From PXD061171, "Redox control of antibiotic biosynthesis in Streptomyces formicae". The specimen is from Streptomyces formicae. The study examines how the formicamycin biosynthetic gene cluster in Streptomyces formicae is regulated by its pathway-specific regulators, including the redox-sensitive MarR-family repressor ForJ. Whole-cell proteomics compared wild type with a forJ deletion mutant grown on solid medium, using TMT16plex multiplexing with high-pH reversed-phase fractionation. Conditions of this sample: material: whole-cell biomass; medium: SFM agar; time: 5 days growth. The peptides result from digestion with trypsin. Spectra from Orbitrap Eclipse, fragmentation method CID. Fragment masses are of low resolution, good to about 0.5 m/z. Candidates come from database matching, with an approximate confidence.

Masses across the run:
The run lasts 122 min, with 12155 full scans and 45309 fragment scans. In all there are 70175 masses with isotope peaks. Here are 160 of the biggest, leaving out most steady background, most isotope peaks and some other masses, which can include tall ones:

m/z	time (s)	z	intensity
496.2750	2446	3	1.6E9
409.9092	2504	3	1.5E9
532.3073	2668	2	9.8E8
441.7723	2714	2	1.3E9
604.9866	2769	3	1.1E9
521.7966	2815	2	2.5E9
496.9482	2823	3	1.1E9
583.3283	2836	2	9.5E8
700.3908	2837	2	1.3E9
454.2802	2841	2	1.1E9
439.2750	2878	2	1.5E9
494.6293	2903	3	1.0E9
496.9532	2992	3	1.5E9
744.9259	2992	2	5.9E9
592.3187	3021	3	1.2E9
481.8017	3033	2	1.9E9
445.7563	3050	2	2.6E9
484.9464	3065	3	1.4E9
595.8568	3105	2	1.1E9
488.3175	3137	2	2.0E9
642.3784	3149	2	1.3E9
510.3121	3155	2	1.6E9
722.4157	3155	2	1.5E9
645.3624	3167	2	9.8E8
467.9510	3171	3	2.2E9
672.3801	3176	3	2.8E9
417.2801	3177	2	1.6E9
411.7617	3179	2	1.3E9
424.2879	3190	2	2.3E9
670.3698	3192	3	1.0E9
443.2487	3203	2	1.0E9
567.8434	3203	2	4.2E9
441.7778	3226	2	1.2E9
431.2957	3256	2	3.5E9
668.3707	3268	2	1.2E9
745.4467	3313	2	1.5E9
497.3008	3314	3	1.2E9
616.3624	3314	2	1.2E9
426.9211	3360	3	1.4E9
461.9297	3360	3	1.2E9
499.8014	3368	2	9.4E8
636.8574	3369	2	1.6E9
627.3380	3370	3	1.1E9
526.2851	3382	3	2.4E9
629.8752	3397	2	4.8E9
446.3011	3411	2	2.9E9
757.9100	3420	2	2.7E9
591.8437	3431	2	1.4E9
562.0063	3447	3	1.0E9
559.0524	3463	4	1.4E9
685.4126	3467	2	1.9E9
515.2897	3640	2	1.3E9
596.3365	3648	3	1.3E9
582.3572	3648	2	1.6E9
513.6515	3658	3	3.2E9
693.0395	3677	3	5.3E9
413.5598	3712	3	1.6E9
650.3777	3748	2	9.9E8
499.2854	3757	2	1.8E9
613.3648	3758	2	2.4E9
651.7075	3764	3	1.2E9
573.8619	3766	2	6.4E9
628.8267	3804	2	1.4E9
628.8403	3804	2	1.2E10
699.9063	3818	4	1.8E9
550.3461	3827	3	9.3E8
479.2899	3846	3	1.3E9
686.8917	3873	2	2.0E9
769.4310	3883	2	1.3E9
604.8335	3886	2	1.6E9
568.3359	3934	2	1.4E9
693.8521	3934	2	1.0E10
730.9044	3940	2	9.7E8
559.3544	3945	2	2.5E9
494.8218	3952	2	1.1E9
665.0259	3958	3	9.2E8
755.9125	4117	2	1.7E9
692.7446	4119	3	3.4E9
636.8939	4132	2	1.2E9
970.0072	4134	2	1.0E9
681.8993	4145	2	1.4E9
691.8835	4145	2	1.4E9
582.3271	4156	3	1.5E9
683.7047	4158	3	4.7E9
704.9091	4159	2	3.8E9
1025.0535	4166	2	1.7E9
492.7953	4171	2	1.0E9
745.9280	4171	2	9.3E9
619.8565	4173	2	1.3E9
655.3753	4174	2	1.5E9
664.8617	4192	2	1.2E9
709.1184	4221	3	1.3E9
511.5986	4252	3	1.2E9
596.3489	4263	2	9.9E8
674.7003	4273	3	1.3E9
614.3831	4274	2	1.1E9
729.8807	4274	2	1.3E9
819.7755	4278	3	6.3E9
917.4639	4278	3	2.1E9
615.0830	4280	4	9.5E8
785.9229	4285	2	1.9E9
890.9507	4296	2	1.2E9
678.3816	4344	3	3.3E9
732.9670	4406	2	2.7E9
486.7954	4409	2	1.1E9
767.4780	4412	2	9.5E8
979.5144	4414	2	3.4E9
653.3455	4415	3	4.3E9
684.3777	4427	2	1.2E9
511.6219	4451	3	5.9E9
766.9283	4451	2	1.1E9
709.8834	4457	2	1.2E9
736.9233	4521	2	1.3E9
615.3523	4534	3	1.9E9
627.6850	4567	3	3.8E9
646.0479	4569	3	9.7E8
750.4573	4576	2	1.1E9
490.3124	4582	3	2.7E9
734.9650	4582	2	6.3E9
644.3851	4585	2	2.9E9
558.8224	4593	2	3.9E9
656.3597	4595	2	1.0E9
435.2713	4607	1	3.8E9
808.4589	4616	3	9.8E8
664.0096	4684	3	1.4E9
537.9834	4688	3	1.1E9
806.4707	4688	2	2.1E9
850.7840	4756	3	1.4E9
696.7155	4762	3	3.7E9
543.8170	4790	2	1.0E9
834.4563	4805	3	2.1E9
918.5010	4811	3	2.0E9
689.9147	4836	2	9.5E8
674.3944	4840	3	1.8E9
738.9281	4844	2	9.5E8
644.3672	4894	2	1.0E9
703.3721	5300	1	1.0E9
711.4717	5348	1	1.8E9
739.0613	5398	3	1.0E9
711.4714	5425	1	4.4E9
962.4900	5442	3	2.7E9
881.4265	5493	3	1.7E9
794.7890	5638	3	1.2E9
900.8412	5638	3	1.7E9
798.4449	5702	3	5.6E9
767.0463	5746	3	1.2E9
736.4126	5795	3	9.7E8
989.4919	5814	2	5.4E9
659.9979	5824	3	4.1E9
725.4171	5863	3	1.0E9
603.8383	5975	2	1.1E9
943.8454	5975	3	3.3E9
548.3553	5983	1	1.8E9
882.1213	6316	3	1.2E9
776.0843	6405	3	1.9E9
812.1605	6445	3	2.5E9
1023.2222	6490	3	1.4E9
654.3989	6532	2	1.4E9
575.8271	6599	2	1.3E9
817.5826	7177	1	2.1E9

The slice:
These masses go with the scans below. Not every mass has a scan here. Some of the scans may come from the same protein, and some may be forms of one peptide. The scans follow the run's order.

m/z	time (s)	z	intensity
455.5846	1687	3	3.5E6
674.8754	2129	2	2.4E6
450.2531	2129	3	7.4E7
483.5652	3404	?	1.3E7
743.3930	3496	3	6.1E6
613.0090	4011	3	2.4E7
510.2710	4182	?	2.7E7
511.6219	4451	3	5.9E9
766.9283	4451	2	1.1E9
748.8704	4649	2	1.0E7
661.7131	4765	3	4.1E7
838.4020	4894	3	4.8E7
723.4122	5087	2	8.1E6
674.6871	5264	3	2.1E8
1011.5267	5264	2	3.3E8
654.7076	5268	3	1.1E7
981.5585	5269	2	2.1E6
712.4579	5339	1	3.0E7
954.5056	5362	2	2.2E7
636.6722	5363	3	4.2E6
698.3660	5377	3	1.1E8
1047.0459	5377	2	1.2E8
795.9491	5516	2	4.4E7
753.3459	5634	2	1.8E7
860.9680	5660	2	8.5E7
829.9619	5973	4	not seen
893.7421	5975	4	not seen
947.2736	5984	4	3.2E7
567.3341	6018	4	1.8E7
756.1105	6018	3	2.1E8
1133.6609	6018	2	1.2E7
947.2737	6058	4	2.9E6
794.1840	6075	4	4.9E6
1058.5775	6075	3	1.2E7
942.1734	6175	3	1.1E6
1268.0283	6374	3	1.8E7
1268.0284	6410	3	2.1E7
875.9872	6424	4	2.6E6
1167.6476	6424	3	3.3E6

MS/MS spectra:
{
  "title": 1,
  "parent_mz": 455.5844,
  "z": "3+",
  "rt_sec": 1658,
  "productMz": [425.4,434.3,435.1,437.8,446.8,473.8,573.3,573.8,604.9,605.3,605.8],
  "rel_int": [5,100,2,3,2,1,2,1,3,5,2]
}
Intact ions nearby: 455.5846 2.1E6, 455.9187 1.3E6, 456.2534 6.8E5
Candidates, best first: {"[TMTpro]-AM[Oxidation]AAAGRPGSR": 0.60, "none of these": 0.40}
Identified fragments: none

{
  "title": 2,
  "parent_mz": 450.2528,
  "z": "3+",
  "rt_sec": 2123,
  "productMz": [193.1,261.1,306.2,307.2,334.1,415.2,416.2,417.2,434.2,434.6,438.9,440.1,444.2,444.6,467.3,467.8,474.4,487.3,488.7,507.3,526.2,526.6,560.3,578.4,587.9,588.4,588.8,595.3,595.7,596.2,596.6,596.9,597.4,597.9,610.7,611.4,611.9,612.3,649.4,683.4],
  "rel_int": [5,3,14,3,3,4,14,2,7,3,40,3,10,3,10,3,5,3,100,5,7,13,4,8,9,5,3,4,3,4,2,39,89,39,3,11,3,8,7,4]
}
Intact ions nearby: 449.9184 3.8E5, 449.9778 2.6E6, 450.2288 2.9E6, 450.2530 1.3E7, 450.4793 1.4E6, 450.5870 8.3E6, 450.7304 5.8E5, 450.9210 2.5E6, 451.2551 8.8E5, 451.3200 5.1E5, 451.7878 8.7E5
Candidates, best first: {"[TMTpro]-AMAAAGRPGSR": 0.99}
Identified fragments: y6-H2O++ = 306.2, y4 = 416.2, y4 iso1 = 417.2, prec-H2O+++ = 444.2, b7++ = 467.3, y10++ = 487.3, b2 = 507.3, b3-H2O = 560.3, b3 = 578.4, b10++ = 587.9, y6-H2O = 611.4, b4 = 649.4

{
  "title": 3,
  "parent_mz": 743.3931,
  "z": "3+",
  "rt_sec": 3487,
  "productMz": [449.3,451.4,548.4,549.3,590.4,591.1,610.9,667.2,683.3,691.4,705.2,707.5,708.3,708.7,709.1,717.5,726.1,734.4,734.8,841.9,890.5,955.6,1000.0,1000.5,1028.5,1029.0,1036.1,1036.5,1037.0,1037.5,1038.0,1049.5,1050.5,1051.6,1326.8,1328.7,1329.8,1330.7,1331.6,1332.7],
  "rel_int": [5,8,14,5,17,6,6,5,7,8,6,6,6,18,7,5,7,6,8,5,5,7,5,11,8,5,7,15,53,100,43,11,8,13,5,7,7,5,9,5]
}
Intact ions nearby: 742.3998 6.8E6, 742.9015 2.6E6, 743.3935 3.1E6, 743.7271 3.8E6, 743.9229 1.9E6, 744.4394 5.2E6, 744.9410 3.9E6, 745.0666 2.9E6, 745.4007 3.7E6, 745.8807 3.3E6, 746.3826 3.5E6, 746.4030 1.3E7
Candidates, best first: {"[TMTpro]-C[Carbamidomethyl]EIIGGDC[Carbamidomethyl]RESVPK[TMTpro]": 0.90}
Identified fragments: y1 = 451.4, y2 = 548.4, y2 iso1 = 549.3, y7++ = 590.4, b3 = 707.5, y4-NH3 = 717.5, y4 = 734.4, b7 = 1049.5, b7 iso1 = 1050.5

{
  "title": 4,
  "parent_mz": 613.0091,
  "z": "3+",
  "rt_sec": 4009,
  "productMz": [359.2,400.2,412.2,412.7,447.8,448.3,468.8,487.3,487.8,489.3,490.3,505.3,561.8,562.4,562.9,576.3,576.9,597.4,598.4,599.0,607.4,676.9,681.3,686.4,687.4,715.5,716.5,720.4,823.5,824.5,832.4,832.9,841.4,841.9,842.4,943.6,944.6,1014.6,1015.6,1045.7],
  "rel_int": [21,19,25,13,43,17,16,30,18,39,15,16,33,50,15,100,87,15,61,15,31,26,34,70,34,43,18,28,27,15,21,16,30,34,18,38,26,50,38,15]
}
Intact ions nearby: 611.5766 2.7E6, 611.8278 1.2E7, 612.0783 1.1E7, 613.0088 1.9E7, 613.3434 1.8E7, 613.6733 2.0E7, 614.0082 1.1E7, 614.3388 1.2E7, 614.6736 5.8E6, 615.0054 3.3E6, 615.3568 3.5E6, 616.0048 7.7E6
Candidates, best first: {"[TMTpro]-LAPEIDAHAPTLER": 0.99}
Identified fragments: y3-NH3 = 400.2, y7++ = 412.2, y8++ = 447.8, b2 = 489.3, b2 iso1 = 490.3, y9++ = 505.3, y10++ = 561.8, b8++ = 576.3, y5-H2O = 597.4, prec-H2O+++ = 607.4, y6 = 686.4, y6 iso1 = 687.4, b4 = 715.5, b4 iso1 = 716.5, y7 = 823.5, y7 iso1 = 824.5, b13++ = 832.4, b6 = 943.6, b6 iso1 = 944.6, b7 = 1014.6, b7 iso1 = 1015.6

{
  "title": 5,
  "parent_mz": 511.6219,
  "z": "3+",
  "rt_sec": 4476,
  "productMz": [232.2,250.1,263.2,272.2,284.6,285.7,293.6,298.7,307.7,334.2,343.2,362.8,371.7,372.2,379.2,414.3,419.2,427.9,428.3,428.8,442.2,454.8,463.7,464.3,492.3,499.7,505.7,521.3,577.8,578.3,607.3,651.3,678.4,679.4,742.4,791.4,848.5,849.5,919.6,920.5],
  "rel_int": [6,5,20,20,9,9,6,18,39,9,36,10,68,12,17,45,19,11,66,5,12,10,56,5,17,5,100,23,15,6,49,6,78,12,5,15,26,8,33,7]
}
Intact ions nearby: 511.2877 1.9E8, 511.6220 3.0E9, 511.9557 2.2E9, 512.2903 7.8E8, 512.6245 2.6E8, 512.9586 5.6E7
Candidates, best first: {"[TMTpro]-HTAAGLADLFGR": 0.99}
Identified fragments: y2 = 232.2, b2++ = 272.2, b3++ = 307.7, b4++ = 343.2, b5++ = 371.7, y3 = 379.2, a1 = 414.3, b6-H2O++ = 419.2, b6++ = 428.3, b1 = 442.2, b7-H2O++ = 454.8, b7++ = 463.7, y4 = 492.3, prec-H2O+++ = 505.7, b8++ = 521.3, b9++ = 577.8, y5 = 607.3, b10++ = 651.3, y6 = 678.4, y6 iso1 = 679.4, b5 = 742.4, y7 = 791.4, y8 = 848.5, y8 iso1 = 849.5, y9 = 919.6, y9 iso1 = 920.5

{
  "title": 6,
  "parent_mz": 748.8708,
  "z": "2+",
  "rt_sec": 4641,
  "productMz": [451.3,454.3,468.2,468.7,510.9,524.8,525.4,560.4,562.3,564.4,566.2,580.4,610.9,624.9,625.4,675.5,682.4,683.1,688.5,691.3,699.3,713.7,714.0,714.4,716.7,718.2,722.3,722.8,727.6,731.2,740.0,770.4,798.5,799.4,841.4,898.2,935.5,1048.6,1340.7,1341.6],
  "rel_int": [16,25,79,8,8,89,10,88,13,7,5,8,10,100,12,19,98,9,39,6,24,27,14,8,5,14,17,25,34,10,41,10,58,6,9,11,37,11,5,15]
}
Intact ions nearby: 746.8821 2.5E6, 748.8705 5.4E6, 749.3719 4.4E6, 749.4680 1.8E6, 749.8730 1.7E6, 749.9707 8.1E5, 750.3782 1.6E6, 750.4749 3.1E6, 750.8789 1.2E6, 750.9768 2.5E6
Candidates, best first: {"[TMTpro]-QFFAHLAEDD": 0.99}
Identified fragments: b5++ = 468.2, b6++ = 524.8, b7++ = 560.4, y5 = 562.3, b2 = 580.4, b8++ = 624.9, b9++ = 682.4, y6 = 699.3, b3 = 727.6, prec-H2O++ = 740.0, y7 or a4 = 770.4, b4 = 798.5, b4 iso1 = 799.4, b5 = 935.5, b6 = 1048.6

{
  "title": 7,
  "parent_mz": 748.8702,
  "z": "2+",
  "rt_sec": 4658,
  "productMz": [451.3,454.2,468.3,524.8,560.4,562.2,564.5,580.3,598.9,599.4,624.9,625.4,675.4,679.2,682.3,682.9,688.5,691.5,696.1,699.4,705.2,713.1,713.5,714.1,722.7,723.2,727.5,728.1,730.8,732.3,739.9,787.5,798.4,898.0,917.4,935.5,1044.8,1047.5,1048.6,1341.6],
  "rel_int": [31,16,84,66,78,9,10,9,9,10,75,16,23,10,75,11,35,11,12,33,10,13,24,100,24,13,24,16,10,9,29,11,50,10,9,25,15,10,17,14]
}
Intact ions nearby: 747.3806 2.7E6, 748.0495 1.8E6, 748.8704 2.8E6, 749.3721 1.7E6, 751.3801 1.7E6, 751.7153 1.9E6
The same precursor as scan 6 and at about the same time. Recurring here: that scan's b5++, b6, b6++, b7++, b8++, b9++, y5 and y6.
Candidates, best first: {"[TMTpro]-QFFAHLAEDD": 0.99}
Identified fragments: b5++ = 468.3, b6++ = 524.8, b7++ = 560.4, y5 = 562.2, b2 = 580.3, b8++ = 624.9, b9++ = 682.3, y6 = 699.4, b3 = 727.5, prec-H2O++ = 739.9, b4 = 798.4, y8 = 917.4, b5 = 935.5, b6 = 1048.6

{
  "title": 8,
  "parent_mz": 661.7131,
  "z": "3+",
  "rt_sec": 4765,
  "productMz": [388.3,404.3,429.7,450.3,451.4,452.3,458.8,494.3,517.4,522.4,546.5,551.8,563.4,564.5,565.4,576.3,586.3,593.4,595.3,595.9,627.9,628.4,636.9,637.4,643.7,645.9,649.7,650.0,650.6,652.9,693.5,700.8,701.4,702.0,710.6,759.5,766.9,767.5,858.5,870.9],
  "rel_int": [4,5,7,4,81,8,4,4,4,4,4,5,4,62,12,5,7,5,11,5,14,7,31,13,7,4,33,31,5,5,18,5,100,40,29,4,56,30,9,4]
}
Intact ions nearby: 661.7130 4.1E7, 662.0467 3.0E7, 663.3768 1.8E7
Candidates, best first: {"[TMTpro]-VQNLVEDSTELK[TMTpro]": 0.99}
Identified fragments: b1 = 404.3, y1 = 451.4, y1 iso1 = 452.3, b6++ = 494.3, b7++ = 551.8, y7++ = 563.4, y2 = 564.5, y2 iso1 = 565.4, b8++ = 595.3, b3-H2O = 628.4, b9-H2O++ = 636.9, b9++ = 645.9, y3 = 693.5, b10-H2O++ = 701.4, b10++ = 710.6, b4 = 759.5, b11++ = 766.9, b5 = 858.5

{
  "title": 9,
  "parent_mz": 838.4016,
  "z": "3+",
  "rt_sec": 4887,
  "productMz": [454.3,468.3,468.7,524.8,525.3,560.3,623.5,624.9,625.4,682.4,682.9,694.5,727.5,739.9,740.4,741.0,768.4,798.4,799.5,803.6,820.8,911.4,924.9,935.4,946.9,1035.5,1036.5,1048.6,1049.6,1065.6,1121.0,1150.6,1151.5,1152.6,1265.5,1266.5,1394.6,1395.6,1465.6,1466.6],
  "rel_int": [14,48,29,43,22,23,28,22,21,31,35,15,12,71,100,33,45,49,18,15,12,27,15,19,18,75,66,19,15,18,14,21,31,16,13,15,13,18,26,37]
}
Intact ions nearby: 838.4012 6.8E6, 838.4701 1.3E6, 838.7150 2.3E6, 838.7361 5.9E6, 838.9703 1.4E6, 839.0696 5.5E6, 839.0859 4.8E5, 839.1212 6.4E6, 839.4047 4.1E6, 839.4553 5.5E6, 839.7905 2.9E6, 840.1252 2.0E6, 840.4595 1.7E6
Against scan 6, the neutral mass is about 1016.46 Da heavier. Recurring here: that scan's b3, b4, b5, b5++, b6, b6++, b7++ and b9++.
Candidates, best first: {"[TMTpro]-QFFAHLAEDDPEAAETFDR": 0.90}
Identified fragments: b5++ = 468.3, b6++ = 524.8, b7++ = 560.3, b8++ or y11-NH3++ = 624.9, b9++ = 682.4, y18+++ = 694.5, b3 = 727.5, b10++ = 739.9, b4 = 798.4, b4 iso1 = 799.5, b5 = 935.4, y9 = 1035.5, b6 = 1048.6, b6 iso1 = 1049.6, y10 = 1150.6, y11 = 1265.5, y12 = 1394.6, y13 = 1465.6

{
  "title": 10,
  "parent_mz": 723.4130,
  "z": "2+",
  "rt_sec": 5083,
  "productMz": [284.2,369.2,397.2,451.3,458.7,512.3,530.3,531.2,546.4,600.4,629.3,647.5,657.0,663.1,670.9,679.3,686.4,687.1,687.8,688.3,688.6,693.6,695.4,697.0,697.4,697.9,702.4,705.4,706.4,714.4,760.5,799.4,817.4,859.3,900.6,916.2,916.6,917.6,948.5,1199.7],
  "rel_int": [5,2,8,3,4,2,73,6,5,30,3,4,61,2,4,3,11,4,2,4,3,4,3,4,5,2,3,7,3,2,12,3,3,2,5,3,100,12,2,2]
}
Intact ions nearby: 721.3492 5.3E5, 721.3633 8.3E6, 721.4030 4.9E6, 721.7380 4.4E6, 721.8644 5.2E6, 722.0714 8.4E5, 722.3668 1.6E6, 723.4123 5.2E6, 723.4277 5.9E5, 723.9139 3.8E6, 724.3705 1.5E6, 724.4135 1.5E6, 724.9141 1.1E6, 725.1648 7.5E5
Candidates, best first: {"[TMTpro]-AAVTLGVPDALD": 0.99}
Identified fragments: y5-H2O = 512.3, y5 = 530.3, y5 iso1 = 531.2, b3 = 546.4, y6 = 629.3, b4 = 647.5, y7 = 686.4, b5 = 760.5, b6 = 817.4, y9 = 900.6, b7 = 916.6, b7 iso1 = 917.6, b10 = 1199.7

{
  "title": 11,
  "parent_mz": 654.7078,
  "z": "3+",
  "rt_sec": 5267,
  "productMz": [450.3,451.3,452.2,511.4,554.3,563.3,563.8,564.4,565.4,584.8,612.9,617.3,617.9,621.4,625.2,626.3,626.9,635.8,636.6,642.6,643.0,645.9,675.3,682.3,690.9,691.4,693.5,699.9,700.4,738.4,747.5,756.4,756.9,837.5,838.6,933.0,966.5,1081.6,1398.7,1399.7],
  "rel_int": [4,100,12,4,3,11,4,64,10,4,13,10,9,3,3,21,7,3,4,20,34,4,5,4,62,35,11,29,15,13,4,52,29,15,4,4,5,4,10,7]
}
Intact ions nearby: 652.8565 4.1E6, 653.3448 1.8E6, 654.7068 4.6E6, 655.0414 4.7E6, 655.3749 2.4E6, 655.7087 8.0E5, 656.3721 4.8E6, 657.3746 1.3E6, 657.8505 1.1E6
Against scan 8, this peptide measures about 21.02 Da lighter. Shared peaks include that scan's y1, y2, y3 and y7++. Moved by the same mass, divided by the ion's charge: scan 8's b4 to 738.4 (b7 here), b5 to 837.5 (b8 here), b8++ to 584.8 (b11++ here), b9++ to 635.8 (b12++ here), b10++ to 699.9 (b13++ here).
Candidates, best first: {"VALVQNLVEDSTELK[TMTpro]": 0.99}
Identified fragments: y1 = 451.3, y1 iso1 = 452.2, b5 = 511.4, y7-H2O++ = 554.3, y7++ = 563.3, y2 = 564.4, y2 iso1 = 565.4, b11++ = 584.8, y8++ = 612.9, b6 = 625.2, b12-H2O++ = 626.3, b12++ = 635.8, b13-H2O++ = 690.9, y3 = 693.5, b13++ = 699.9, b7 = 738.4, b14-H2O++ = 747.5, b14++ = 756.4, b8 = 837.5, b8 iso1 = 838.6, b9 = 966.5, b10 = 1081.6, b13 = 1398.7, b13 iso1 = 1399.7

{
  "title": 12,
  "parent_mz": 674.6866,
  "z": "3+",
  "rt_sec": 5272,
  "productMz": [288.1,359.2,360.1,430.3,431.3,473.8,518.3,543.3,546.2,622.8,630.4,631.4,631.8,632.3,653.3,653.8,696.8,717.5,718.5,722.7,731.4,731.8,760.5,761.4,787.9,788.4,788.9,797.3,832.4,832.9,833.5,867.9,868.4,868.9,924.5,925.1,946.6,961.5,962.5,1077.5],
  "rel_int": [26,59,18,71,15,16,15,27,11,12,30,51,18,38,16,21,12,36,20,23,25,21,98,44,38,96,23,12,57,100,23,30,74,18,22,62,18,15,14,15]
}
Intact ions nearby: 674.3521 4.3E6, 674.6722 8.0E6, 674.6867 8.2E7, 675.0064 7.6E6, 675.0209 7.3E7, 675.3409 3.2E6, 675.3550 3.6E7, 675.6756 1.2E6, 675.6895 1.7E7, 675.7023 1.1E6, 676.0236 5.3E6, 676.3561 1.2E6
Candidates, best first: {"[TMTpro]-NVLEWDDESSLAALR": 0.99}
Identified fragments: y2 = 288.1, y3 = 359.2, y3 iso1 = 360.1, y4 = 430.3, y4 iso1 = 431.3, b5++ = 473.8, b2 = 518.3, y5 = 543.3, y11-H2O++ = 622.8, y6 = 630.4, b3 = 631.4, y11++ = 631.8, b8++ = 653.3, b9++ or y12++ = 696.8, y7 = 717.5, y7 iso1 = 718.5, b10-H2O++ = 731.4, b4 = 760.5, b4 iso1 = 761.4, b11-H2O++ = 787.9, b11++ = 797.3, b12++ = 832.4, b13++ = 868.4, b14++ = 924.5, b5 = 946.6, y9 = 961.5

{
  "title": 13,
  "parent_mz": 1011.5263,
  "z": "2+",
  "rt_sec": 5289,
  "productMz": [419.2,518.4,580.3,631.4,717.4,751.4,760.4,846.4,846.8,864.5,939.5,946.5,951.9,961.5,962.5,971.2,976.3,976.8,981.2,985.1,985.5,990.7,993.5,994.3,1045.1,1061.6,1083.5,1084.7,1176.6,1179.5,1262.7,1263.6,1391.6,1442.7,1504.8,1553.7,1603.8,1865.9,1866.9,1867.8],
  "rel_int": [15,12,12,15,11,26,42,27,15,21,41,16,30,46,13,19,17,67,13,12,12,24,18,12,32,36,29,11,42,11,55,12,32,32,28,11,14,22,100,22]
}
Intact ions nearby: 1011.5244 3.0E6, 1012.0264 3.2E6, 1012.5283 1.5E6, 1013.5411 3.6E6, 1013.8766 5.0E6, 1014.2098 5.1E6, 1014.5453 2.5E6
The same neutral mass as scan 12, in a different charge state and at about the same time. Recurring here: that scan's b2, b3, b4, b5, y7 and y9.
Candidates, best first: {"[TMTpro]-NVLEWDDESSLAALR": 0.99}
Identified fragments: b1 = 419.2, b2 = 518.4, b3 = 631.4, y7 = 717.4, b4 = 760.4, y8 = 846.4, b5 = 946.5, y9 = 961.5, y9 iso1 = 962.5, b6 = 1061.6, b7 = 1176.6, y11 = 1262.7, y11 iso1 = 1263.6, y12 = 1391.6, y13 = 1504.8, y14 = 1603.8

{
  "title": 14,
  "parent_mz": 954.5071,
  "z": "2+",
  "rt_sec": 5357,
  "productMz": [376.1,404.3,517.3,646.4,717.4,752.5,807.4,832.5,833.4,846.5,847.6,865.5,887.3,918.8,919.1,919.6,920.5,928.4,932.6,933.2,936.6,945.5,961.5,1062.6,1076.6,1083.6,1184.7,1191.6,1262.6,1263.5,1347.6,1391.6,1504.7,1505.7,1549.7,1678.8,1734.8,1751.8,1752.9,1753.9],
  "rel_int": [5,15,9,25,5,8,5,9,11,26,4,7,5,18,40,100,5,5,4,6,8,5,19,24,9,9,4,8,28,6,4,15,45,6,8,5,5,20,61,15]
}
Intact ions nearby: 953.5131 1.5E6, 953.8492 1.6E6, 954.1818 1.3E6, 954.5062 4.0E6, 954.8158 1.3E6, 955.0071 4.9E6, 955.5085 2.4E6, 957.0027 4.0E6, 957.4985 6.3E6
Compared with scan 12, the neutral mass is about 114.04 Da lighter. Shared peaks include scan 12's y7 and y9. Moved by the same mass: scan 12's b2 to 404.3 (b1 here), b3 to 517.3 (b2 here), b4 to 646.4 (b3 here), b5 to 832.5 (b4 here).
Candidates, best first: {"[TMTpro]-VLEWDDESSLAALR": 0.99}
Identified fragments: b1 = 404.3, b2 = 517.3, b3 = 646.4, y7 = 717.4, b4 = 832.5, y8 = 846.5, y8 iso1 = 847.6, a5 = 919.6, prec-H2O++ = 945.5, y9 = 961.5, b6 = 1062.6, y10 = 1076.6, b7 = 1191.6, y11 = 1262.6, y11 iso1 = 1263.5, b9-H2O = 1347.6, y12 = 1391.6, y13 = 1504.7, y13 iso1 = 1505.7, b11 = 1549.7

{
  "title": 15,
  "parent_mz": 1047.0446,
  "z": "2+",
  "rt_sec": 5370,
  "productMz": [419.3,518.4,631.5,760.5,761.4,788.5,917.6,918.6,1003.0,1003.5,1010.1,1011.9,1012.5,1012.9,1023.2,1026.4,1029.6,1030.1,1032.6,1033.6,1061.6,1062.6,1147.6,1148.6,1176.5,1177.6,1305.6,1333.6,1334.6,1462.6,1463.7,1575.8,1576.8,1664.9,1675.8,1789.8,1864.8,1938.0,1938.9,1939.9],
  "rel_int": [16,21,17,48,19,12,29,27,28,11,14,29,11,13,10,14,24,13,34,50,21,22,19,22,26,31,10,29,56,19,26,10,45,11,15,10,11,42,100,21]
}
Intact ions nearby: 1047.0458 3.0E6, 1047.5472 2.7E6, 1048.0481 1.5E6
Against scan 13, this peptide measures about 71.04 Da heavier. Shared peaks include scan 13's b1, b2, b3, b4, b6 and b7. Shifted by that mass: scan 13's y7 to 788.5 (y8 here), y8 to 917.6 (y9 here), y9 to 1032.6 (y10 here), y11 to 1333.6 (y12 here), y13 to 1575.8 (y14 here).
Candidates, best first: {"[TMTpro]-NVLEWDDESSLAALRA": 0.99}
Identified fragments: b1 = 419.3, b2 = 518.4, b3 = 631.5, b4 = 760.5, b4 iso1 = 761.4, y8 = 788.5, y9 = 917.6, y10 = 1032.6, a6 = 1033.6, b6 = 1061.6, y11 = 1147.6, a7 = 1148.6, b7 = 1176.5, b8 = 1305.6, y12 = 1333.6, y13 or b10-NH3 = 1462.6, y14 = 1575.8

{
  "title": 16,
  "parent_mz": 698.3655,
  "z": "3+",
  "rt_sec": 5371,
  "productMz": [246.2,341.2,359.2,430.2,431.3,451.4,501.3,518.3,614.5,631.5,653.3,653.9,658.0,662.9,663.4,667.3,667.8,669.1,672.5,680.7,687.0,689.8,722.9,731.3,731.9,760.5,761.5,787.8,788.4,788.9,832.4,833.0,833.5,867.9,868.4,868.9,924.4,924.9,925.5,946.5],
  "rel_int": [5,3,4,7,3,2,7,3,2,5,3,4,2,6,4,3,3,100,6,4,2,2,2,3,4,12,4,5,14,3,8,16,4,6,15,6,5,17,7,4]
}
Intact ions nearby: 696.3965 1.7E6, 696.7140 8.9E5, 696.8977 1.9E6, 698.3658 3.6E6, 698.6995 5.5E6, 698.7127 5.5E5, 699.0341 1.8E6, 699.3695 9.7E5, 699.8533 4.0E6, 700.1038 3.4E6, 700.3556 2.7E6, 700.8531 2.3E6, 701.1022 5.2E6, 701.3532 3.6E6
The same neutral mass as scan 15, at another charge and at about the same time. The peaks in common include scan 15's b2, b3 and b4.
Candidates, best first: {"[TMTpro]-NVLEWDDESSLAALRA": 0.99}
Identified fragments: y2 = 246.2, y3-H2O = 341.2, y3 = 359.2, y4 = 430.2, b2 = 518.3, b3 = 631.5, b8++ = 653.3, y12++ = 667.3, b4 = 760.5, b4 iso1 = 761.5, y8 or y14++ = 788.4, b12++ = 832.4, b13++ = 868.4, b14++ = 924.9, b5 = 946.5

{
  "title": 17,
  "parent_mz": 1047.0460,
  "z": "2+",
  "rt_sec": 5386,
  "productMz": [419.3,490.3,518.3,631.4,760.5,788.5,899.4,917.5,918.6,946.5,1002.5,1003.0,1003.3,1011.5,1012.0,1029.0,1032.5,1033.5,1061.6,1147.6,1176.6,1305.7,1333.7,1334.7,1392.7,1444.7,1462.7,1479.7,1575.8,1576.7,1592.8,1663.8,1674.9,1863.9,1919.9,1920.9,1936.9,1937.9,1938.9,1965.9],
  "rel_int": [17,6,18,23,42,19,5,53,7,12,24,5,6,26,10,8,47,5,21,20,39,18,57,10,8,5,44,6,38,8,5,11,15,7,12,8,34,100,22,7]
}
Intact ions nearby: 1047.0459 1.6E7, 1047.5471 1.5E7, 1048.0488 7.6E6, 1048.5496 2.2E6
The same neutral mass as scan 16, at another charge and at about the same time. Shared peaks include scan 16's b2, b3, b4 and b5.
Candidates, best first: {"[TMTpro]-NVLEWDDESSLAALRA": 0.99}
Identified fragments: b1 = 419.3, a2 = 490.3, b2 = 518.3, b3 = 631.4, b4 = 760.5, y8 = 788.5, y9-H2O = 899.4, y9 = 917.5, b5 = 946.5, b15++ = 1002.5, y10 = 1032.5, y10 iso1 = 1033.5, b6 = 1061.6, y11 = 1147.6, b7 = 1176.6, b8 = 1305.7, y12 = 1333.7, y12 iso1 = 1334.7, b9 = 1392.7, y13-H2O = 1444.7, y13 = 1462.7, b10 = 1479.7, y14 = 1575.8, y14 iso1 = 1576.7, b11 = 1592.8, b12 = 1663.8, y15 = 1674.9

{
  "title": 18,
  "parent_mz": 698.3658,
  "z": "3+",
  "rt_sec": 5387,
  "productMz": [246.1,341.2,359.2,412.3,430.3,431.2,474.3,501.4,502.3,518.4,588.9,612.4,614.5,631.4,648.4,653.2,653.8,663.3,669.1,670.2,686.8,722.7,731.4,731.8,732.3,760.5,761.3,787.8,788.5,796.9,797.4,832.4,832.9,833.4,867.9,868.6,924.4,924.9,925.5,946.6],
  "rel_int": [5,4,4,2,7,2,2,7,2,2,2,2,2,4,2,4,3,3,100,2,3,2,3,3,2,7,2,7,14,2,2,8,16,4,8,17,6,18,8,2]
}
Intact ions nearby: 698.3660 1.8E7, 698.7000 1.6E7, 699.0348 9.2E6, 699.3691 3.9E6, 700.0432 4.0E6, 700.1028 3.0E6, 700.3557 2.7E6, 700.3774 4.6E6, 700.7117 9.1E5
The same precursor as scan 16 and at about the same time. Recurring here: that scan's b3, b4, b8++, b12++, b14++, y2, y3 and y4.
Candidates, best first: {"[TMTpro]-NVLEWDDESSLAALRA": 0.90}
Identified fragments: y2 = 246.1, y3-H2O = 341.2, y3 = 359.2, y4-H2O = 412.3, y4 = 430.3, y4 iso1 = 431.2, y5 = 501.4, y5 iso1 = 502.3, b2 = 518.4, b3 = 631.4, b8++ = 653.2, b10-H2O++ = 731.4, b4 = 760.5, y8 or y14++ = 788.5, b12++ = 832.4, b13++ = 867.9, b14++ = 924.9

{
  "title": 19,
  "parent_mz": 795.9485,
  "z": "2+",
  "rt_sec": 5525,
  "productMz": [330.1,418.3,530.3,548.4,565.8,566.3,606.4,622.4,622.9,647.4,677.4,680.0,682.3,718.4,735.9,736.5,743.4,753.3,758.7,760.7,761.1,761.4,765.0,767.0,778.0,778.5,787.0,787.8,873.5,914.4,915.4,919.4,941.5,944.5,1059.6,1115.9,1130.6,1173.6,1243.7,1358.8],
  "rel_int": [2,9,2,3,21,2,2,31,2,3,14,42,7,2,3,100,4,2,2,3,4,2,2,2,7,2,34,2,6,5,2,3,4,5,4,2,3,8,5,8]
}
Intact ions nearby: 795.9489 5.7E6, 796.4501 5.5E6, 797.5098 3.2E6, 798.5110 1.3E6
Candidates, best first: {"[TMTpro]-ITSAPVADALDLT": 0.99}
Identified fragments: b1 = 418.3, b3 = 606.4, y6 = 647.4, b4 = 677.4, y7 = 718.4, prec-H2O++ = 787.0, b6 = 873.5, y9 = 914.4, y9 iso1 = 915.4, b7 = 944.5, b8 = 1059.6, b9 = 1130.6, y12 = 1173.6, b10 = 1243.7, b11 = 1358.8

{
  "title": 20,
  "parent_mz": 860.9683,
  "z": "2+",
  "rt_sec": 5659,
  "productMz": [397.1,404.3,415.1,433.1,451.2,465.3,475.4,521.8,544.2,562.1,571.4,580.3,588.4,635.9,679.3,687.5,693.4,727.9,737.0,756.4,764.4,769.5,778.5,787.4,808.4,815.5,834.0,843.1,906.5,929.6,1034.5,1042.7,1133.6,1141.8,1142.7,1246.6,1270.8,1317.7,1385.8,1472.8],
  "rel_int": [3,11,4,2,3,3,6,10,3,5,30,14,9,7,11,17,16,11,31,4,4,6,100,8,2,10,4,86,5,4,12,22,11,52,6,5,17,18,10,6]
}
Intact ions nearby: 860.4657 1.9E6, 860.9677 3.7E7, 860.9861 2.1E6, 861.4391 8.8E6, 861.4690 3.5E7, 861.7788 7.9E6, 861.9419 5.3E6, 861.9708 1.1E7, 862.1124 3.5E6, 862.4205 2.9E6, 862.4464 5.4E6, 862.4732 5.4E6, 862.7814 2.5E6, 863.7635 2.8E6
Candidates, best first: {"[TMTpro]-VALVQNLVEDSTE": 0.99}
Identified fragments: b1 = 404.3, y4-H2O = 433.1, y4 = 451.2, b2 = 475.4, y5-H2O = 562.1, b3-NH3 = 571.4, y5 = 580.3, b3 = 588.4, y6 = 679.3, b4 = 687.5, b5 = 815.5, y8 = 906.5, b6 = 929.6, y9 = 1034.5, b7 = 1042.7, y10 = 1133.6, b8 = 1141.8, b8 iso1 = 1142.7, y11 = 1246.6, b9 = 1270.8, y12 = 1317.7, b10 = 1385.8, b11 = 1472.8

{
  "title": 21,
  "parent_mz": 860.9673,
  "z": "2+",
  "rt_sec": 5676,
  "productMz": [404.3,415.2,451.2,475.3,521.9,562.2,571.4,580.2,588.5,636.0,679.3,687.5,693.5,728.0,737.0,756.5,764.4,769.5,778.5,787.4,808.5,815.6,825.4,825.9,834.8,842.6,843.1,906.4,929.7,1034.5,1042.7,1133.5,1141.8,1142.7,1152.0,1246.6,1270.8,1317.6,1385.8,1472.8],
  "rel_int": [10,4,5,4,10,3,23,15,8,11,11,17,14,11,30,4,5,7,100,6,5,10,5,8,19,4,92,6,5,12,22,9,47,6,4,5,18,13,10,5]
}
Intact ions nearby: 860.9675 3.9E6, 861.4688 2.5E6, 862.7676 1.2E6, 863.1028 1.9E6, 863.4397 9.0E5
Same precursor as scan 20 and at about the same time. Shared peaks include that scan's y4, y5, y6, y8, y9, y10, y11 and y12.
Candidates, best first: {"[TMTpro]-VALVQNLVEDSTE": 0.99}
Identified fragments: b1 = 404.3, y4 = 451.2, b2 = 475.3, y5-H2O = 562.2, b3-NH3 = 571.4, y5 = 580.2, b3 = 588.5, y6 = 679.3, b4 = 687.5, b5 = 815.6, y8 = 906.4, b6 = 929.7, y9 = 1034.5, b7 = 1042.7, y10 = 1133.5, b8 = 1141.8, b8 iso1 = 1142.7, y11 = 1246.6, b9 = 1270.8, y12 = 1317.6, b10 = 1385.8, b11 = 1472.8

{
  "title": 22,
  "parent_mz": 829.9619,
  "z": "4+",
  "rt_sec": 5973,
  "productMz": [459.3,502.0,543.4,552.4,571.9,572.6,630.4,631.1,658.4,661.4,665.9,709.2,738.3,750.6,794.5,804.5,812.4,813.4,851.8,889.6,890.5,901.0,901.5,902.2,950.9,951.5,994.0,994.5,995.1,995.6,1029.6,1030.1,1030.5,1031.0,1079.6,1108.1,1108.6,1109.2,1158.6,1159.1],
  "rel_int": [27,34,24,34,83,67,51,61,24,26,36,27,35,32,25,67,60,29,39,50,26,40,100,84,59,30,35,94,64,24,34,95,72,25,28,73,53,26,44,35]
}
Candidates, best first: {"[TMTpro]-VADALDLTGVASVVDIGGGQGHLVHTLLER": 0.90}
Identified fragments: y5 = 631.1, b4 = 661.4, y13++ = 709.2, y16++ = 851.8, b6 = 889.6, b6 iso1 = 890.5, y17++ = 901.5, y18++ or b17++ = 950.9, y19++ = 994.5, y20++ = 1030.1, y22++ = 1108.1, y23++ = 1158.6

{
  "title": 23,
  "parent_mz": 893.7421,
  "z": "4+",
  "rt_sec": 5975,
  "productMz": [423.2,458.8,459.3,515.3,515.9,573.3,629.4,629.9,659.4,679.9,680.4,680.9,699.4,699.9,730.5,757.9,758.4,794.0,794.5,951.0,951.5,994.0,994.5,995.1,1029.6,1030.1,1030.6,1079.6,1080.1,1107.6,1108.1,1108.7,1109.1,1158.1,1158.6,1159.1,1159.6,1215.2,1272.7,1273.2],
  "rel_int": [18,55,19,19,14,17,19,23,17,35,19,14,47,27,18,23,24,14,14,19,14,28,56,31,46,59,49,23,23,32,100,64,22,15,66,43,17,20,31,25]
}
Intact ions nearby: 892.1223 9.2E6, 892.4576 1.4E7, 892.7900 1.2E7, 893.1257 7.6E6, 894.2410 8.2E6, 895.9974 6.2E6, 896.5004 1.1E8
Candidates, best first: {"[TMTpro]-SAPVADALDLTGVASVVDIGGGQGHLVHTLLER": 0.90}
Identified fragments: b6++ = 423.2, b8++ = 515.3, b4 = 659.4, b5 = 730.5, y18++ = 951.0, y19++ = 994.5, b8 or y20++ = 1029.6, y21++ = 1079.6, y23++ = 1158.6, y24++ = 1215.2

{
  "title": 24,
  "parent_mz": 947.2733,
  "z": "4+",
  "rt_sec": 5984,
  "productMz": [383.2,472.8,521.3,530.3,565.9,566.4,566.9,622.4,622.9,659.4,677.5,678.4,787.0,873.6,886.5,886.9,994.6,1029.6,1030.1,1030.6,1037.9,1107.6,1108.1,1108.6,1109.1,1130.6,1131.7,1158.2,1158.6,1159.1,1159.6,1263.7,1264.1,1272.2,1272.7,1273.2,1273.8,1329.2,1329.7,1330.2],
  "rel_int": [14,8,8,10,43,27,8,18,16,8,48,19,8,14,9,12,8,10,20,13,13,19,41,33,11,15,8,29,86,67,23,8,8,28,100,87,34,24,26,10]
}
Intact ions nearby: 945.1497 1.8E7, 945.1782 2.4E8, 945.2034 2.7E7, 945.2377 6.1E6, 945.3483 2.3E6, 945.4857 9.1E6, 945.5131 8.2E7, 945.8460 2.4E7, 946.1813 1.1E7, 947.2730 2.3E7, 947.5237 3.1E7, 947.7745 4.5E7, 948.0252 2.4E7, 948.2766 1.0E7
Against scan 22, the neutral mass is about 469.25 Da heavier. Shared peaks include scan 22's y20++, y22++ and y23++. Shifted by that mass: that scan's b4 to 1130.6 (b9 here).
Candidates, best first: {"[TMTpro]-ITSAPVADALDLTGVASVVDIGGGQGHLVHTLLER": 0.90}
Identified fragments: b7++ = 472.8, y4 = 530.3, b9++ = 565.9, b4-H2O = 659.4, b4 = 677.5, b4 iso1 = 678.4, b13++ = 787.0, b6 = 873.6, y26+++ = 886.5, y20++ = 1029.6, y22++ = 1108.1, b9 = 1130.6, b9 iso1 = 1131.7, y23++ = 1158.2, y25++ = 1272.2, y26++ = 1329.2

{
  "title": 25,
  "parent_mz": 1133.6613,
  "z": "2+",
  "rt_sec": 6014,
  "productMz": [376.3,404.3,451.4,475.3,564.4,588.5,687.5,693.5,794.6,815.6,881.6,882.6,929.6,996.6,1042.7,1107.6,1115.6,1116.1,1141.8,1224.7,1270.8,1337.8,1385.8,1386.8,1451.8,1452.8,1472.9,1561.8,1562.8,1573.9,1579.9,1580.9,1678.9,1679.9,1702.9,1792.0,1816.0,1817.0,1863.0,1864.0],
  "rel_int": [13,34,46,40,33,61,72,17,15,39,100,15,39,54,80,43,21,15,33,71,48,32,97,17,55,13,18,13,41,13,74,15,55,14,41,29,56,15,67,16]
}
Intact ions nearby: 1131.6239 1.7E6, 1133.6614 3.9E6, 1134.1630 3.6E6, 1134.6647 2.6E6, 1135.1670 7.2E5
Compared with scan 11, the neutral mass is about 304.21 Da heavier. The peaks in common include that scan's y1, y2 and y3. Shifted by that mass: scan 11's b5 to 815.6, b6 to 929.6, b7 to 1042.7, b8 to 1141.8, b9 to 1270.8.
Candidates, best first: {"[TMTpro]-VALVQNLVEDSTELK[TMTpro]": 0.99}
Identified fragments: a1 = 376.3, b1 = 404.3, y1 = 451.4, b2 = 475.3, y2 = 564.4, b3 = 588.5, b4 = 687.5, y3 = 693.5, y4 = 794.6, b5 = 815.6, y5 = 881.6, y5 iso1 = 882.6, b6 = 929.6, y6 = 996.6, b7 = 1042.7, b8 = 1141.8, y8 = 1224.7, b9 = 1270.8, y9 = 1337.8, b10 = 1385.8, b10 iso1 = 1386.8, y10 = 1451.8, y10 iso1 = 1452.8, b11 = 1472.9, y11-H2O = 1561.8, y11-NH3 = 1562.8, b12 = 1573.9, y11 = 1579.9, y11 iso1 = 1580.9, y12 = 1678.9, y12 iso1 = 1679.9, b13 = 1702.9, y13 = 1792.0, b14 = 1816.0, b14 iso1 = 1817.0, y14 = 1863.0, y14 iso1 = 1864.0

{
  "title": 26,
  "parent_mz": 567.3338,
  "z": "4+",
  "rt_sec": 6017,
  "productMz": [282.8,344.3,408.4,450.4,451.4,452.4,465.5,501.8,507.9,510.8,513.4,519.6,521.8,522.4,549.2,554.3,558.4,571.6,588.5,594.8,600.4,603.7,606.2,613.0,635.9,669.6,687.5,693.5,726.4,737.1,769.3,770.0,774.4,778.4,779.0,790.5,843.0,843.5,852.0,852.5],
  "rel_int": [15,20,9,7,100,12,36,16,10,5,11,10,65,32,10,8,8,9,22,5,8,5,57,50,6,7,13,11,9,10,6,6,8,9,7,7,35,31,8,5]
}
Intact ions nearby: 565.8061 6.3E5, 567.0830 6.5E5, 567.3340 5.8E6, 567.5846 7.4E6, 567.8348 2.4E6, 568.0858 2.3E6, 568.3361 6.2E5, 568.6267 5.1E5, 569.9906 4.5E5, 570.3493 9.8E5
Same neutral mass as scan 25, at another charge and at about the same time. Shared peaks include that scan's b3, b4, y1 and y3.
Candidates, best first: {"[TMTpro]-VALVQNLVEDSTELK[TMTpro]": 0.99}
Identified fragments: y2++ = 282.8, y1 = 451.4, y1 iso1 = 452.4, b6++ = 465.5, b7++ = 521.8, b8++ = 571.6, b3 = 588.5, y8++ = 613.0, b9++ = 635.9, b4 = 687.5, y3 = 693.5, y10++ = 726.4, b11++ = 737.1, y11++ = 790.5, b13-H2O++ = 843.0, b13++ = 852.0

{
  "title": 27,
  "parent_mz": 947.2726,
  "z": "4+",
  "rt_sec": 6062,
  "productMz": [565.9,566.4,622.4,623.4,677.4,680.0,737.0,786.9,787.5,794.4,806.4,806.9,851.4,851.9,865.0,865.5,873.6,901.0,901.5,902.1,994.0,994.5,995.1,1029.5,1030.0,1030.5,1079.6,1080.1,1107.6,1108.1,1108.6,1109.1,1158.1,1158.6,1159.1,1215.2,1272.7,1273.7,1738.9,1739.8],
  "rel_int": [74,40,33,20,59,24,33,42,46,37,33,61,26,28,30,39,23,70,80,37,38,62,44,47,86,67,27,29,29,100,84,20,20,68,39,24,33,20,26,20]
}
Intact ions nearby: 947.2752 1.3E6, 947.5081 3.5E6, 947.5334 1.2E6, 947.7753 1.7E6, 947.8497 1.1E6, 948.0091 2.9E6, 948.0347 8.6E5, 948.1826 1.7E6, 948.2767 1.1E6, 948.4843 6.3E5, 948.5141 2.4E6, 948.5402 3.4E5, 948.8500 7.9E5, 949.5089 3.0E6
The same precursor as scan 24. Recurring here: that scan's b4, b6, y20++, y22++ and y23++.
Candidates, best first: {"[TMTpro]-ITSAPVADALDLTGVASVVDIGGGQGHLVHTLLER": 0.90}
Identified fragments: b4 = 677.4, b11++ = 680.0, y16++ = 851.9, b15++ = 865.0, b6 = 873.6, y17++ = 901.5, y19++ = 994.5, y20++ = 1030.0, y21++ = 1079.6, y22++ = 1108.1, y23++ = 1158.6

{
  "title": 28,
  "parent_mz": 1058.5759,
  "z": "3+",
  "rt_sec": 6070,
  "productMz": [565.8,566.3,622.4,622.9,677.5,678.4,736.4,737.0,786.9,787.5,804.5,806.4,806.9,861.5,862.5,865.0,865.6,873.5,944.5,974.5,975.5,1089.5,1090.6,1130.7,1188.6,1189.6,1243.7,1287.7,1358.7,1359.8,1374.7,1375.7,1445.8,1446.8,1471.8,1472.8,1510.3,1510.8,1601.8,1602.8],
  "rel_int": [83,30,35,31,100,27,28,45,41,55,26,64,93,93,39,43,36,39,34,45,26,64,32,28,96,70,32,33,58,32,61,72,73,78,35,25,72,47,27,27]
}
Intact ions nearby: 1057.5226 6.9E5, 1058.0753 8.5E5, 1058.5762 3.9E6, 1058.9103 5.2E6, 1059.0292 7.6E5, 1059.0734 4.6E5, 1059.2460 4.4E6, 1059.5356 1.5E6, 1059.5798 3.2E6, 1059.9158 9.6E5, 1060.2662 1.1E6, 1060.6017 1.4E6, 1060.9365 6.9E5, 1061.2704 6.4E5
Against scan 27, the neutral mass is about 612.36 Da lighter. Recurring here: scan 27's b4, b6 and b15++.
Candidates, best first: {"[TMTpro]-ITSAPVADALDLTGVASVVDIGGGQGHLVH": 0.99}
Identified fragments: b4 = 677.5, b4 iso1 = 678.4, b12++ = 736.4, y8 = 804.5, y9 = 861.5, y9 iso1 = 862.5, b15++ = 865.0, b6 = 873.5, b7 = 944.5, y10 = 974.5, y10 iso1 = 975.5, y11 = 1089.5, y11 iso1 = 1090.6, b9 = 1130.7, y12 = 1188.6, y12 iso1 = 1189.6, b10 = 1243.7, y13 = 1287.7, b11 = 1358.7, b11 iso1 = 1359.8, y14 = 1374.7, y15 = 1445.8, y15 iso1 = 1446.8, b12 = 1471.8, b12 iso1 = 1472.8, b29++ = 1510.3, y17 = 1601.8, y17 iso1 = 1602.8

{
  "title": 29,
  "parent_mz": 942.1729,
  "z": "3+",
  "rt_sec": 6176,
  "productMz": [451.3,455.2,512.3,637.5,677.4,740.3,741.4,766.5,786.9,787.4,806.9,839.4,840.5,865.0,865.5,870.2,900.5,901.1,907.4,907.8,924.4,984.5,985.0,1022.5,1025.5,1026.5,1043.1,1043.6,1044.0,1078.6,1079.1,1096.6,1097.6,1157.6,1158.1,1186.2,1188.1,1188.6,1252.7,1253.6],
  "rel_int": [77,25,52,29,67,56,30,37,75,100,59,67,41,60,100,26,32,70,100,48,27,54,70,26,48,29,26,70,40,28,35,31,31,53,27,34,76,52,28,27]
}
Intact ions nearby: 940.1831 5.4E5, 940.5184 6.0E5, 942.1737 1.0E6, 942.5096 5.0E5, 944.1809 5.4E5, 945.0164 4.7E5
Relative to scan 28, this peptide measures about 349.21 Da lighter. The peaks in common include that scan's b15++. Moved by the same mass: that scan's y8 to 455.2 (y5 here), y9 to 512.3 (y6 here), y11 to 740.3 (y8 here), y12 to 839.4 (y9 here), y14 to 1025.5 (y11 here).
Candidates, best first: {"[TMTpro]-ITSAPVADALDLTGVASVVDIGGGQGH": 0.90}
Identified fragments: y5 = 455.2, y6 = 512.3, b4 or y15++ = 677.4, y8 = 740.3, y8 iso1 = 741.4, b13++ = 787.4, y9 = 839.4, y9 iso1 = 840.5, b15++ = 865.0, b16++ = 900.5, y11 = 1025.5, y11 iso1 = 1026.5, b19++ = 1043.6, y12-H2O = 1078.6, y12 = 1096.6, b21++ = 1157.6, y14 = 1252.7, y14 iso1 = 1253.6

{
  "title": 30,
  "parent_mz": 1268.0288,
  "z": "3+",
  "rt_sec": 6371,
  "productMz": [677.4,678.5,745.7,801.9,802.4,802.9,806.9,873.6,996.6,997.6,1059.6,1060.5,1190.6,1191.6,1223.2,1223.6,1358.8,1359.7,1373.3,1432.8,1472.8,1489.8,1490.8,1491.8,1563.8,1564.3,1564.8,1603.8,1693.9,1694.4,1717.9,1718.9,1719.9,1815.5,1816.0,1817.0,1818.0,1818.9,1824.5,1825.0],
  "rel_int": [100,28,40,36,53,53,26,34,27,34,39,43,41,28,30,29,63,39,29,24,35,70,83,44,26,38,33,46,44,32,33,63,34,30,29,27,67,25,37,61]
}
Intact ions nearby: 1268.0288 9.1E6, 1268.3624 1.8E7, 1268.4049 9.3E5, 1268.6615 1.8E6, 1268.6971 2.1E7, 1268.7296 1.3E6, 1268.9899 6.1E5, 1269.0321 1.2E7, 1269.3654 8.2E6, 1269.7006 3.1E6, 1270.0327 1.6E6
Candidates, best first: {"[TMTpro]-ITSAPVADALDLTGVASVVDIGGGQGHLVH[Oxidation]TLLER": 0.30, "[TMTpro]-ITSAPVADALDLTGVASVVDIGGGQGH[Oxidation]LVHTLLER": 0.05, "none of these": 0.65}
Identified fragments under the best match: b4 = 677.4, b4 iso1 = 678.5, b6 = 873.6, y8 = 996.6, b8 = 1059.6, y10 = 1190.6, y10 iso1 = 1191.6, y24++ = 1223.2, b11 = 1358.8, b11 iso1 = 1359.7, y13 = 1432.8, y14-NH3 = 1472.8, y14 = 1489.8, y31++ = 1563.8, b32++ = 1693.9, y16 = 1717.9

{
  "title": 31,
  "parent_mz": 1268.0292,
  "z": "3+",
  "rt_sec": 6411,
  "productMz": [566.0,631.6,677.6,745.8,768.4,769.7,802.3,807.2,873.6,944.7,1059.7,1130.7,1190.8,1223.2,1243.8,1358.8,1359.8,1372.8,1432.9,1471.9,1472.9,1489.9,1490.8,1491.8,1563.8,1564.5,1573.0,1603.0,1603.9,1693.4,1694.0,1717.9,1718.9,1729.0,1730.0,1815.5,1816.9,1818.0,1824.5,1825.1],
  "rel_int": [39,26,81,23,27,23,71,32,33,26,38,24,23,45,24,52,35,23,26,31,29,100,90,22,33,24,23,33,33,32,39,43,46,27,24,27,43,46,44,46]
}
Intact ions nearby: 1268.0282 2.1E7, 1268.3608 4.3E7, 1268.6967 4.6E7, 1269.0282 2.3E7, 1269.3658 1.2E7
Relative to scan 24, the neutral mass is about 16.00 Da heavier. Shared peaks include that scan's b4, b6, b9 and b9++.
Candidates, best first: {"[TMTpro]-ITSAPVADALDLTGVASVVDIGGGQGH[Oxidation]LVHTLLER": 0.60, "[TMTpro]-ITSAPVADALDLTGVASVVDIGGGQGHLVH[Oxidation]TLLER": 0.10, "none of these": 0.30}
Identified fragments under the best match: b9++ = 566.0, y5 = 631.6, b4 = 677.6, y14++ = 745.8, y6 = 768.4, b6 = 873.6, b7 = 944.7, b8 = 1059.7, b9 = 1130.7, y10 = 1190.8, b10 = 1243.8, b11 = 1358.8, b11 iso1 = 1359.8, y13 = 1432.9, b12 = 1471.9, b12 iso1 = 1472.9, y14 = 1489.9, y14 iso1 = 1490.8, y31++ = 1563.8, b13 = 1573.0, y15 = 1603.0, y15 iso1 = 1603.9, b32++ or y34++ = 1693.4, y16 = 1717.9, y16 iso1 = 1718.9, b15 = 1729.0, b15 iso1 = 1730.0, y17 = 1816.9, y17 iso1 = 1818.0

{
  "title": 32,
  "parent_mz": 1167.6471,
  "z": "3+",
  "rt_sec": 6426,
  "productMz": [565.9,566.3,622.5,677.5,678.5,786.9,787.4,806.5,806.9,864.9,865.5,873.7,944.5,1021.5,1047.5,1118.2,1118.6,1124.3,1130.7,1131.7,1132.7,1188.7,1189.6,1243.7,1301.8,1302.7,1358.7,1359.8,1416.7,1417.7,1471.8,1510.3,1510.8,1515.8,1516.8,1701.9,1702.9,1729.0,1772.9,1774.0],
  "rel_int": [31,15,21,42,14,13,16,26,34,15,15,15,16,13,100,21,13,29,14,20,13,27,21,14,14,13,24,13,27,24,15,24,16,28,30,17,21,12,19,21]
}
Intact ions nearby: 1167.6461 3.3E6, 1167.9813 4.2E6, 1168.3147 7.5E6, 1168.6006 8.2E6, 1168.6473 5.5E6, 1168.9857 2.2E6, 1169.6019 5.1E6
Compared with scan 24, this peptide measures about 285.14 Da lighter. Recurring here: scan 24's b6, b9, b9++ and b13++.
Candidates, best first: {"[TMTpro]-ITSAPVADALDLTGVASVVDIGGGQGHLVHTLL": 0.90}
Identified fragments: b9++ = 565.9, b10++ = 622.5, b4 or y21+++ = 677.5, b13++ = 786.9, b6 = 873.7, b7 or b17++ = 944.5, b32+++ = 1124.3, b9 = 1130.7, y11 = 1131.7, y11 iso1 = 1132.7, y12 = 1188.7, y12 iso1 = 1189.6, b10 = 1243.7, y13 = 1301.8, y13 iso1 = 1302.7, b11 = 1358.7, b11 iso1 = 1359.8, y14 = 1416.7, y14 iso1 = 1417.7, b12 = 1471.8, b29++ = 1510.3, y15 = 1515.8, y15 iso1 = 1516.8, y17 = 1701.9, y17 iso1 = 1702.9, b15 = 1729.0, y18 = 1772.9, y18 iso1 = 1774.0

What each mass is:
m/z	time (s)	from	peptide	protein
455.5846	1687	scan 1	[TMTpro]-AM[Oxidation]AAAGRPGSR (uncertain)	O-methyltransferase (A0A291QIR9), if the peptide is right
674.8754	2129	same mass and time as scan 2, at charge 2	[TMTpro]-AMAAAGRPGSR	O-methyltransferase (A0A291QIR9)
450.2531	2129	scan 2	[TMTpro]-AMAAAGRPGSR	O-methyltransferase (A0A291QIR9)
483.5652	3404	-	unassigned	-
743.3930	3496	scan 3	[TMTpro]-C[Carbamidomethyl]EIIGGDC[Carbamidomethyl]RESVPK[TMTpro]	O-methyltransferase (A0A291QIR9)
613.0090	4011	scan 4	[TMTpro]-LAPEIDAHAPTLER	O-methyltransferase (A0A291QIR9)
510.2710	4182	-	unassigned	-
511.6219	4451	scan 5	[TMTpro]-HTAAGLADLFGR	O-methyltransferase (A0A291QIR9)
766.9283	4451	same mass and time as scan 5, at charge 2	[TMTpro]-HTAAGLADLFGR	O-methyltransferase (A0A291QIR9)
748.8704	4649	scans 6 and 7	[TMTpro]-QFFAHLAEDD	O-methyltransferase (A0A291QIR9)
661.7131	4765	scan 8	[TMTpro]-VQNLVEDSTELK[TMTpro]	O-methyltransferase (A0A291QIR9)
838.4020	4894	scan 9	[TMTpro]-QFFAHLAEDDPEAAETFDR	O-methyltransferase (A0A291QIR9)
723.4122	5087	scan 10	[TMTpro]-AAVTLGVPDALD	O-methyltransferase (A0A291QIR9)
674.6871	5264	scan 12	[TMTpro]-NVLEWDDESSLAALR	O-methyltransferase (A0A291QIR9)
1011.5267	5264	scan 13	[TMTpro]-NVLEWDDESSLAALR	O-methyltransferase (A0A291QIR9)
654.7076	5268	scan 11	VALVQNLVEDSTELK[TMTpro]	O-methyltransferase (A0A291QIR9)
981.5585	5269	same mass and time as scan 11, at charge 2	VALVQNLVEDSTELK[TMTpro]	O-methyltransferase (A0A291QIR9)
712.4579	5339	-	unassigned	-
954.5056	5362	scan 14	[TMTpro]-VLEWDDESSLAALR	O-methyltransferase (A0A291QIR9)
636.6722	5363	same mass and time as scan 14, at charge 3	[TMTpro]-VLEWDDESSLAALR	O-methyltransferase (A0A291QIR9)
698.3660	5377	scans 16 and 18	[TMTpro]-NVLEWDDESSLAALRA	O-methyltransferase (A0A291QIR9)
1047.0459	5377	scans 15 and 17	[TMTpro]-NVLEWDDESSLAALRA	O-methyltransferase (A0A291QIR9)
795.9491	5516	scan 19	[TMTpro]-ITSAPVADALDLT	O-methyltransferase (A0A291QIR9)
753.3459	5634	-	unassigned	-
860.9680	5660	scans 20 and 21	[TMTpro]-VALVQNLVEDSTE	O-methyltransferase (A0A291QIR9)
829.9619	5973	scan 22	[TMTpro]-VADALDLTGVASVVDIGGGQGHLVHTLLER	O-methyltransferase (A0A291QIR9)
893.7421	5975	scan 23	[TMTpro]-SAPVADALDLTGVASVVDIGGGQGHLVHTLLER	O-methyltransferase (A0A291QIR9)
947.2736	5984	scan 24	[TMTpro]-ITSAPVADALDLTGVASVVDIGGGQGHLVHTLLER	O-methyltransferase (A0A291QIR9)
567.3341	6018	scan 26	[TMTpro]-VALVQNLVEDSTELK[TMTpro]	O-methyltransferase (A0A291QIR9)
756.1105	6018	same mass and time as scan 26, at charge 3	[TMTpro]-VALVQNLVEDSTELK[TMTpro]	O-methyltransferase (A0A291QIR9)
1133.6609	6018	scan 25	[TMTpro]-VALVQNLVEDSTELK[TMTpro]	O-methyltransferase (A0A291QIR9)
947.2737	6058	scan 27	[TMTpro]-ITSAPVADALDLTGVASVVDIGGGQGHLVHTLLER	O-methyltransferase (A0A291QIR9)
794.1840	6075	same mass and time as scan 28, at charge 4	[TMTpro]-ITSAPVADALDLTGVASVVDIGGGQGHLVH	O-methyltransferase (A0A291QIR9)
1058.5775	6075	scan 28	[TMTpro]-ITSAPVADALDLTGVASVVDIGGGQGHLVH	O-methyltransferase (A0A291QIR9)
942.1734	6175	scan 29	[TMTpro]-ITSAPVADALDLTGVASVVDIGGGQGH	O-methyltransferase (A0A291QIR9)
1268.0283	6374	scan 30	[TMTpro]-ITSAPVADALDLTGVASVVDIGGGQGHLVH[Oxidation]TLLER (only a guess)	O-methyltransferase (A0A291QIR9), if the peptide is right
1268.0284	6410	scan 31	[TMTpro]-ITSAPVADALDLTGVASVVDIGGGQGH[Oxidation]LVHTLLER (uncertain)	O-methyltransferase (A0A291QIR9), if the peptide is right
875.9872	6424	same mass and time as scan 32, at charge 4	[TMTpro]-ITSAPVADALDLTGVASVVDIGGGQGHLVHTLL	O-methyltransferase (A0A291QIR9)
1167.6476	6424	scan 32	[TMTpro]-ITSAPVADALDLTGVASVVDIGGGQGHLVHTLL	O-methyltransferase (A0A291QIR9)

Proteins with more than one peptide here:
- Scans 2, 3, 4, 5, 6, 7, 8, 9, 10, 11, 12, 13, 14, 15, 16, 17, 18, 19, 20, 21, 22, 23, 24, 25, 26, 27, 28, 29 and 32: 20 peptides of O-methyltransferase (KY5_6672c, A0A291QIR9). These scans cover residues 31-42, 51-64, 137-155, 163-197, 228-241, 250-290 and 308-319 of its 342 residues. Scans 1, 30 and 31 may belong here too.